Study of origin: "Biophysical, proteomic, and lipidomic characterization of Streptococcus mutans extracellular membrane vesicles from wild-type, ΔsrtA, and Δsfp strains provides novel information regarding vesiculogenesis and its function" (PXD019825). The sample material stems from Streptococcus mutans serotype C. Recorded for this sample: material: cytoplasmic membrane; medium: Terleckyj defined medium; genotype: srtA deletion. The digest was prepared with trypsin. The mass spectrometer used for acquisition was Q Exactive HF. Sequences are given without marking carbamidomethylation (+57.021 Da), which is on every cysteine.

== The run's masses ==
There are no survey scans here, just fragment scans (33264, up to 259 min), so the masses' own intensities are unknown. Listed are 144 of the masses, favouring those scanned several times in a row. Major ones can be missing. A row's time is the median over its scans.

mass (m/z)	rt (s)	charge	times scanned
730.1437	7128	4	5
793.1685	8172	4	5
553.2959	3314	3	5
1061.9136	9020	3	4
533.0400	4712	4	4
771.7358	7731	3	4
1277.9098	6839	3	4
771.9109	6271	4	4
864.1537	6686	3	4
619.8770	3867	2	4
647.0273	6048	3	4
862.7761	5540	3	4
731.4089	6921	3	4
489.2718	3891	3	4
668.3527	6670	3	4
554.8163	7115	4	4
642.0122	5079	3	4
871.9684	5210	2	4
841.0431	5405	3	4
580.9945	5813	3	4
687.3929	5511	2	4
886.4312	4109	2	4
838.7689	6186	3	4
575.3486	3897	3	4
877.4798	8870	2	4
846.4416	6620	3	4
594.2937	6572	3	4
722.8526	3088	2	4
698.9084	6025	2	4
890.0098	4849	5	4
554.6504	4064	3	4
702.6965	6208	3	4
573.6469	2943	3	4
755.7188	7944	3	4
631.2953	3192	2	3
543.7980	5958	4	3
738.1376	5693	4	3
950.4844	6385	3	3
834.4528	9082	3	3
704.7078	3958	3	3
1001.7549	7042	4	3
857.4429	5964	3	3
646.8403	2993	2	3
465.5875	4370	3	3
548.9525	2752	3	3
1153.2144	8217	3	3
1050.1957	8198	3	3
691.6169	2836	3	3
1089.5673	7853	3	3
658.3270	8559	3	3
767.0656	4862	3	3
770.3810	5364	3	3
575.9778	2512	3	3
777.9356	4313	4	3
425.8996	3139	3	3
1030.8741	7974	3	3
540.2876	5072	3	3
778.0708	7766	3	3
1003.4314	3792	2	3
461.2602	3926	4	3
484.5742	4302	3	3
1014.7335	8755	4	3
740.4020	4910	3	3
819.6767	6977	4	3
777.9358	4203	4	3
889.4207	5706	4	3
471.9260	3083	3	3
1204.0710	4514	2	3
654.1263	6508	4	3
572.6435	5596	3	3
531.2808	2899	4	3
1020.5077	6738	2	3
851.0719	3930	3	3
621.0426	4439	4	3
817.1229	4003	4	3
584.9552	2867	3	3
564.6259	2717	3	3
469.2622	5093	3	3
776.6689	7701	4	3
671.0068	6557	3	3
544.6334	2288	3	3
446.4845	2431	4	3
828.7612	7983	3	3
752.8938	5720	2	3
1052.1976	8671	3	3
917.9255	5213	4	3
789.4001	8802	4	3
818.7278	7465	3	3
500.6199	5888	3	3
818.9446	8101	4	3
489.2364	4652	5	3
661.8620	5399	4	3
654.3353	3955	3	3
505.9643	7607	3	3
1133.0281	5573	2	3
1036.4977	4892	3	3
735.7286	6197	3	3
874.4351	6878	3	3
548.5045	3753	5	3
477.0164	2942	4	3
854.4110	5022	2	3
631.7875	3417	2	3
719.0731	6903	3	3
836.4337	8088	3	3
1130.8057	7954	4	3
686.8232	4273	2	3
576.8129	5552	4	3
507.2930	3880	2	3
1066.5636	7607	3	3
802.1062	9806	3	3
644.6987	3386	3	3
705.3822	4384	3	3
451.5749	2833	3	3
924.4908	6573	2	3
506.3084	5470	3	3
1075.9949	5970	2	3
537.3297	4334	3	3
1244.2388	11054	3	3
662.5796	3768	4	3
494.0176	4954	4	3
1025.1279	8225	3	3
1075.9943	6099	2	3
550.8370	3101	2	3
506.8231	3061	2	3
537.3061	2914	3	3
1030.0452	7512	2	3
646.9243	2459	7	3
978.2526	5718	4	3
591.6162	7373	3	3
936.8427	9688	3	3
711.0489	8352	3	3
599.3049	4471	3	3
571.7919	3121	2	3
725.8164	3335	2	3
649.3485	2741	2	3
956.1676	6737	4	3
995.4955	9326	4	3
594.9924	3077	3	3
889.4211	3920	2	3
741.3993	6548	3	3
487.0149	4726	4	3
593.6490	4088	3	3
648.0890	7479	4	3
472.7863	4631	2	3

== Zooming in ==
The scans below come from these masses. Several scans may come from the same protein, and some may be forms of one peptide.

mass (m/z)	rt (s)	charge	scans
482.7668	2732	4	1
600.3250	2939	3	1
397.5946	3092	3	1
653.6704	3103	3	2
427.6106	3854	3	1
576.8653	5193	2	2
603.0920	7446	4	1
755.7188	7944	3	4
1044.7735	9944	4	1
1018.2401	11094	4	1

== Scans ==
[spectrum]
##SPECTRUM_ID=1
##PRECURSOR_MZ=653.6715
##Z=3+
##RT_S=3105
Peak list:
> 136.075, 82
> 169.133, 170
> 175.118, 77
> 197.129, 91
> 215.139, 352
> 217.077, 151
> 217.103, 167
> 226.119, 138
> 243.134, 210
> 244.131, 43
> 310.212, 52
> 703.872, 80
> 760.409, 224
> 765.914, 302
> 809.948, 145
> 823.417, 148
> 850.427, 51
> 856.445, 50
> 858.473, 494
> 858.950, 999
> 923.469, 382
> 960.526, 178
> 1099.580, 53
Proposed peptides:
* IEADSNNVRPLFINNSR - 90%
Peaks accounted for: 858.95 y15++, 923.47 y16++, 215.14 a2, 765.91 y13++, 243.13 b2, 960.53 y8, 823.42 y14++, 175.12 y1, 1099.58 y9-NH3, 850.43 y15-NH3++

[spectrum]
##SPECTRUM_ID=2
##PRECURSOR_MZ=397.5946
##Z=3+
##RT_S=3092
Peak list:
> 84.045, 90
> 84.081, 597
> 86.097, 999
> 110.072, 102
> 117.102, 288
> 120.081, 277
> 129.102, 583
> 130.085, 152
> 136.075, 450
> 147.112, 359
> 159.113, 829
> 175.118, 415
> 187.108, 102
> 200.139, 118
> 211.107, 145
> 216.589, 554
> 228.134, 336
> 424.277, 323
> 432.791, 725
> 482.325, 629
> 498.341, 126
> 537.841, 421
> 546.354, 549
Proposed peptides:
* VQVPLRPLLR - 99%
Peaks accounted for: 86.10 immonium L/I, 432.79 y7++, 482.33 y8++, 546.35 y9++, 537.84 y9-NH3++, 175.12 y1, 228.13 b2, 424.28 y7-NH3++, 211.11 b2-NH3, 498.34 y4, 200.14 a2, 84.05 immonium Q-NH3

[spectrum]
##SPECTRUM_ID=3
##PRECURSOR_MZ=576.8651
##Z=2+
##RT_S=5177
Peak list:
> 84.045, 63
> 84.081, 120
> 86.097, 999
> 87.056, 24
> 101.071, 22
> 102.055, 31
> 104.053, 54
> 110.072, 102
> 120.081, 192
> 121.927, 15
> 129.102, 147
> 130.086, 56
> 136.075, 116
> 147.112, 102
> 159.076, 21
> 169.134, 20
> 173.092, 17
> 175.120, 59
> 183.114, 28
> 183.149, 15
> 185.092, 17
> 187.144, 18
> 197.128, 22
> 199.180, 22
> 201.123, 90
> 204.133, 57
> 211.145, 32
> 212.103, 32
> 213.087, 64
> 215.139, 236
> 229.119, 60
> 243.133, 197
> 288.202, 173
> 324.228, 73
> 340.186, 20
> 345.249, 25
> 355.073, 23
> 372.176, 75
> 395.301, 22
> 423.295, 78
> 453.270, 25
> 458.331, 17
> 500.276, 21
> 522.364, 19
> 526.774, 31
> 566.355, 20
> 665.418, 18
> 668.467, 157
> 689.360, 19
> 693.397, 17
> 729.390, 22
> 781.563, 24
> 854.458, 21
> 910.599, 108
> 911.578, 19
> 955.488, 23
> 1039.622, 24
Proposed peptides:
* IEELPLLVVK - 99%
Peaks accounted for: 86.10 immonium L/I, 215.14 a2, 243.13 b2, 668.47 y6, 129.10 y1-H2O, 84.08 immonium K-NH3, 910.60 y8, 147.11 y1, 423.30 int(PLLV), 372.18 b3, 324.23 int(LPL), 84.05 immonium E-H2O, 130.09 y1-NH3, 211.15 int(LP), 102.06 immonium E, 453.27 int(ELPL), 345.25 y3, 1039.62 y9, 781.56 y7, 340.19 int(ELP), 522.36 int(PLLVV), 458.33 y4, 183.15 int(LP-CO)

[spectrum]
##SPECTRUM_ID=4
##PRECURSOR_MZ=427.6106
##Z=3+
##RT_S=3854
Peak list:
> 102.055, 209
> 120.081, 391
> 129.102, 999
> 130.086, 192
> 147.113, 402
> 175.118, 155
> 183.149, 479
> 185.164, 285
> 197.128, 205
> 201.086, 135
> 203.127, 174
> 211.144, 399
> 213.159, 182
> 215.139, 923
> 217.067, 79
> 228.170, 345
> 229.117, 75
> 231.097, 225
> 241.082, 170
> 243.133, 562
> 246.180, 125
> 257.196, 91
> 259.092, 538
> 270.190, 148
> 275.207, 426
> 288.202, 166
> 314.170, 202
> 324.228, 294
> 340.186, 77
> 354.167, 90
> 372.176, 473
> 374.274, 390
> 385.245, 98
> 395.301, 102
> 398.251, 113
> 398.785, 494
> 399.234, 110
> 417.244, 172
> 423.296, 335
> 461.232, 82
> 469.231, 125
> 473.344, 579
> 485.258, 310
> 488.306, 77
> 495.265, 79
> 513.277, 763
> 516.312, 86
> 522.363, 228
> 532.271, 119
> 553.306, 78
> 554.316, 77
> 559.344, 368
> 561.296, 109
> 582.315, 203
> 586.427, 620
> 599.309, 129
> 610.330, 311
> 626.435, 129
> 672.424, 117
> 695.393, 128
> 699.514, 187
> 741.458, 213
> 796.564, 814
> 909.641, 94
Relative to scan 3, this peptide measures about 128.09 Da heavier. Recurring here: scan 3's b2, b3 and y1. Moved by the same mass: that scan's y3 to 473.34 (y4 here), y4 to 586.43 (y5 here), y6 to 796.56 (y7 here), y7 to 909.64 (y8 here).
Proposed peptides:
* IEELPLLVVKK - 99%
Peaks accounted for: 129.10 y1-H2O, 215.14 a2, 796.56 y7, 586.43 y5, 473.34 y4, 243.13 b2, 259.09 int(EE), 398.79 y7++, 183.15 int(LP-CO), 372.18 b3, 275.21 y2, 147.11 y1, 211.14 int(LP), 374.27 y3, 559.34 b10-NH3++, 228.17 int(VK), 423.30 int(PLLV), 485.26 b4, 324.23 int(LPL), 185.16 int(LV-CO), 522.36 int(PLLVV), 231.10 int(EE-CO), 102.06 immonium E, 582.32 b5, 130.09 y1-NH3, 699.51 y6, 213.16 int(LV), 241.08 int(EE-H2O), 695.39 b6, 469.23 int(EELP), 909.64 y8, 257.20 y2-H2O, 354.17 b3-H2O, 554.32 a5, 340.19 int(ELP)
Likely co-fragmented peptide: RLQDPLAELVK/3 at m/z 427.92, with 246.18 y2, 270.19 b2, 398.25 b3, 488.31 y4, 513.28 b4, 610.33 b5, 672.42 y6

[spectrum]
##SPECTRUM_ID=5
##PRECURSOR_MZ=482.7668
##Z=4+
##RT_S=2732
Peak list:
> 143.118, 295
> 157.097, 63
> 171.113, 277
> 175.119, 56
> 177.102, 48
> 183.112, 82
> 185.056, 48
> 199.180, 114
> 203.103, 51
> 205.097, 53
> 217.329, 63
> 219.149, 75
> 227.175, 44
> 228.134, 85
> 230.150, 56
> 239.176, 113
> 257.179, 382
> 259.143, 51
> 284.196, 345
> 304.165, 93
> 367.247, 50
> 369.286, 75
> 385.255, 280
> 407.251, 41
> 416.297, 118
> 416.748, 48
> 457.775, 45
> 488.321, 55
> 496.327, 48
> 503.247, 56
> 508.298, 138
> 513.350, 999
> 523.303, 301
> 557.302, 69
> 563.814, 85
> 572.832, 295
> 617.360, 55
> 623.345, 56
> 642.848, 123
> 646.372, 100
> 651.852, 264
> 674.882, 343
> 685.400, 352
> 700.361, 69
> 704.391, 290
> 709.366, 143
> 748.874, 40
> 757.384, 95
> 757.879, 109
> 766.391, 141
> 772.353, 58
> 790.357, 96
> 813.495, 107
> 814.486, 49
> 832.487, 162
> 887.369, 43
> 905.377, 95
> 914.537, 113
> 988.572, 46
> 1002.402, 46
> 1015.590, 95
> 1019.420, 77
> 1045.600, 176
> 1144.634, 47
Proposed peptides:
* IGLLNN[Deamidated]GTETTKGDPLRK - 98%
Peaks accounted for: 513.35 y4, 257.18 y4++, 685.40 y6, 284.20 b3, 143.12 a2, 171.11 b2, 651.85 y12++, 709.37 y13++, 766.39 y14++, 508.30 y9++, 642.85 y12-H2O++, 416.30 y3, 199.18 int(LL-CO), 914.54 y8, 757.88 y14-NH3++, 813.50 y7, 757.38 y14-H2O++, 1015.59 y9, 228.13 int(LN), 563.81 y10-H2O++, 700.36 y13-H2O++, 623.35 y11++, 230.15 int(TK), 203.10 int(TT), 367.25 int(PLR), 496.33 y4-NH3, 1144.63 y10, 457.78 y8++, 227.18 int(LL), 407.25 y7++

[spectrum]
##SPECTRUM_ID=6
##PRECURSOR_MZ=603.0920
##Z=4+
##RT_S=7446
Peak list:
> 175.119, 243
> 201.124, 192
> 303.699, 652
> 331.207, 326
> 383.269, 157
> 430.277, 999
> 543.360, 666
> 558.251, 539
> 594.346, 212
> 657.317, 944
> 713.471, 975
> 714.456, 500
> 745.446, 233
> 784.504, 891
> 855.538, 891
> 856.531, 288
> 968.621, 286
Proposed peptides:
* DGKADAVLSAGNTGALLAAGLLVVGR - 90%
Peaks accounted for: 430.28 y4, 713.47 y7, 657.32 b7, 784.50 y8, 855.54 y9, 543.36 y5, 558.25 b6, 331.21 y3, 968.62 y10, 175.12 y1, 201.12 int(LS)

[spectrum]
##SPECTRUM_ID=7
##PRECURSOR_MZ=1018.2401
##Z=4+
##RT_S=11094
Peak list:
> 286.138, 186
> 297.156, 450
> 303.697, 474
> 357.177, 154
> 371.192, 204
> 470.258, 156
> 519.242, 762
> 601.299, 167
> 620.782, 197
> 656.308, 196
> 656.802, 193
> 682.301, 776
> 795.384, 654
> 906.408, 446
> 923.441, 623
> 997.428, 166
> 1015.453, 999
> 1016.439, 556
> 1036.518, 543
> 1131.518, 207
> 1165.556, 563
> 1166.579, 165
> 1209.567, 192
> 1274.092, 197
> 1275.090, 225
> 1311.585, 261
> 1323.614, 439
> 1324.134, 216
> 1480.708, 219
Proposed peptides:
* IAVDAMGGDNAPQAIVEGVNQALADFSDIEIQLYGDEAK + a sodium ion in place of a proton (+21.982 Da) (site open) - 40%
Peaks accounted for: 1015.45 b11, 682.30 y6, 519.24 y5, 795.38 y7, 923.44 y8, 1165.56 y10, 1036.52 y9, 297.16 int(APQ), 906.41 y8-NH3, 1323.61 y24++, 1311.59 b14, 1480.71 y13, 1131.52 y20++, 371.19 int(EIQ), 1274.09 y23++, 1209.57 y22++, 286.14 int(AVD), 601.30 b6, 997.43 b11-H2O, 470.26 b5, 357.18 int(AVDA)

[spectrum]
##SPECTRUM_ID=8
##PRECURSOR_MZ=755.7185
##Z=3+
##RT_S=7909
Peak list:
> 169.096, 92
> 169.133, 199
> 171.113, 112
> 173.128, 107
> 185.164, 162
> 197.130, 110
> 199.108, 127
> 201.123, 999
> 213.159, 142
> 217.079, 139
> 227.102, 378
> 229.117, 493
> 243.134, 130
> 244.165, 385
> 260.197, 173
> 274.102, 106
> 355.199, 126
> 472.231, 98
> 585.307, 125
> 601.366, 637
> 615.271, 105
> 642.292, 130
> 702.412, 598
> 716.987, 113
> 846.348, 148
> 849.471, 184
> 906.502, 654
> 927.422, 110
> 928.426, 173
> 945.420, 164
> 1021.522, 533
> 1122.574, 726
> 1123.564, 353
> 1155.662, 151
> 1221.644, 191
Proposed peptides:
* DLMNSVADVVVTDGFTGNAVLK - 90%
Peaks accounted for: 201.12 a2, 1122.57 y11, 906.50 y9, 601.37 y6, 702.41 y7, 1021.52 y10, 229.12 b2, 1221.64 y12, 849.47 y8, 260.20 y2, 185.16 int(VL-CO), 213.16 int(VL), 217.08 int(TD), 642.29 b6-H2O, 171.11 int(VA), 927.42 b9-H2O, 274.10 int(TDG)

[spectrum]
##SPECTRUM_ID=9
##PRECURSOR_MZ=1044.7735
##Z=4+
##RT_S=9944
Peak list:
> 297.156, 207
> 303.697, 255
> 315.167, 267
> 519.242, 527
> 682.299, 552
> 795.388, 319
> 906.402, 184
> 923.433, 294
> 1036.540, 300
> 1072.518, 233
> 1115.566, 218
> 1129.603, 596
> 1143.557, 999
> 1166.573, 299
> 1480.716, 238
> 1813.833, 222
Proposed peptides:
* KIAVDAMGGDNAPQAIVEGVNQALADFSDIEIQLYGDEAK - 60%
Peaks accounted for: 1143.56 b12, 682.30 y6, 519.24 y5, 795.39 y7, 1036.54 y9, 923.43 y8, 1480.72 y13, 1072.52 b11, 1813.83 y16, 297.16 int(APQ), 906.40 y8-NH3

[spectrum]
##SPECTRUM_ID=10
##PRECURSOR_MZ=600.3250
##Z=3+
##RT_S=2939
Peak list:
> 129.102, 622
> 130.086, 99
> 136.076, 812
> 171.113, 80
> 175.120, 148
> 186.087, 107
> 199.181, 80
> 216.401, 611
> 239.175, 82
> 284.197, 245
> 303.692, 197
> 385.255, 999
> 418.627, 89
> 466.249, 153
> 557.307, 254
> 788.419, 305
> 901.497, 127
Proposed peptides:
* IGLLNNGTETTKGDPLR - 90%
Peaks accounted for: 385.26 y3, 557.31 y5, 284.20 b3, 175.12 y1, 171.11 b2

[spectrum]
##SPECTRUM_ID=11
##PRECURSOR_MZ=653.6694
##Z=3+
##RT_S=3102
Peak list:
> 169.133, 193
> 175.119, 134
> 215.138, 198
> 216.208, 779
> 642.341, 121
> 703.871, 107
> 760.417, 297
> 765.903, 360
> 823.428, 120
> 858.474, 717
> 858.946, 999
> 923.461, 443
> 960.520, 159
Same precursor as scan 1 and at about the same time. Shared peaks include that scan's y1, y8, y13++, y14++, y15++ and y16++.
Proposed peptides:
* IEADSNNVRPLFINNSR - 90%
Peaks accounted for: 858.95 y15++, 923.46 y16++, 765.90 y13++, 215.14 a2, 960.52 y8, 175.12 y1, 823.43 y14++

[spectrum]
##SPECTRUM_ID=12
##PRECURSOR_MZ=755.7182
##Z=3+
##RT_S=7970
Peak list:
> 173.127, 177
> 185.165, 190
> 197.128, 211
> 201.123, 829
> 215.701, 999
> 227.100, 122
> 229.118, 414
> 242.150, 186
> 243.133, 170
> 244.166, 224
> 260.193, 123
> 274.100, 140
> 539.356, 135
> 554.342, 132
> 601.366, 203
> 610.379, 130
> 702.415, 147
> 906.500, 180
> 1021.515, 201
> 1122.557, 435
Same precursor as scan 8. The peaks in common include scan 8's b2, y2, y6, y7, y9, y10 and y11.
Proposed peptides:
* DLMNSVADVVVTDGFTGNAVLK - 90%
Peaks accounted for: 201.12 a2, 1122.56 y11, 229.12 b2, 601.37 y6, 1021.52 y10, 906.50 y9, 702.42 y7, 274.10 int(TDG), 260.19 y2

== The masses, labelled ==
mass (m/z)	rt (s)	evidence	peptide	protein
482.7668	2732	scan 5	IGLLNN[Deamidated]GTETTKGDPLRK	plsX
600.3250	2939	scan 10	IGLLNNGTETTKGDPLR	plsX
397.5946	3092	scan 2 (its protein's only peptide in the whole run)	VQVPLRPLLR	SMU_87 (rests on one peptide)
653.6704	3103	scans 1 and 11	IEADSNNVRPLFINNSR	aroK
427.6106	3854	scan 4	IEELPLLVVKK	nrdR
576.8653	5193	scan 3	IEELPLLVVK	nrdR
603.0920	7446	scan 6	DGKADAVLSAGNTGALLAAGLLVVGR	plsX
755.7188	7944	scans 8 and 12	DLMNSVADVVVTDGFTGNAVLK	plsX
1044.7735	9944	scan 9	KIAVDAMGGDNAPQAIVEGVNQALADFSDIEIQLYGDEAK (uncertain)	plsX, if the peptide is right
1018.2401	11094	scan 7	IAVDAMGGDNAPQAIVEGVNQALADFSDIEIQLYGDEAK, carrying a sodium ion in place of a proton (+21.982 Da) at an undetermined site (only a guess)	plsX, if the peptide is right

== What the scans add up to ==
- Scans 3 and 4: 2 peptides of Transcriptional repressor NrdR (nrdR, Q8DS88). These scans cover residues 44-54 of its 163 residues.
- Scans 5, 6, 8, 10 and 12: 4 peptides of Phosphate acyltransferase (plsX, Q8DWL9). These scans cover residues 89-114, 173-190 and 212-233 of its 332 residues. Scans 7 and 9 may belong here too.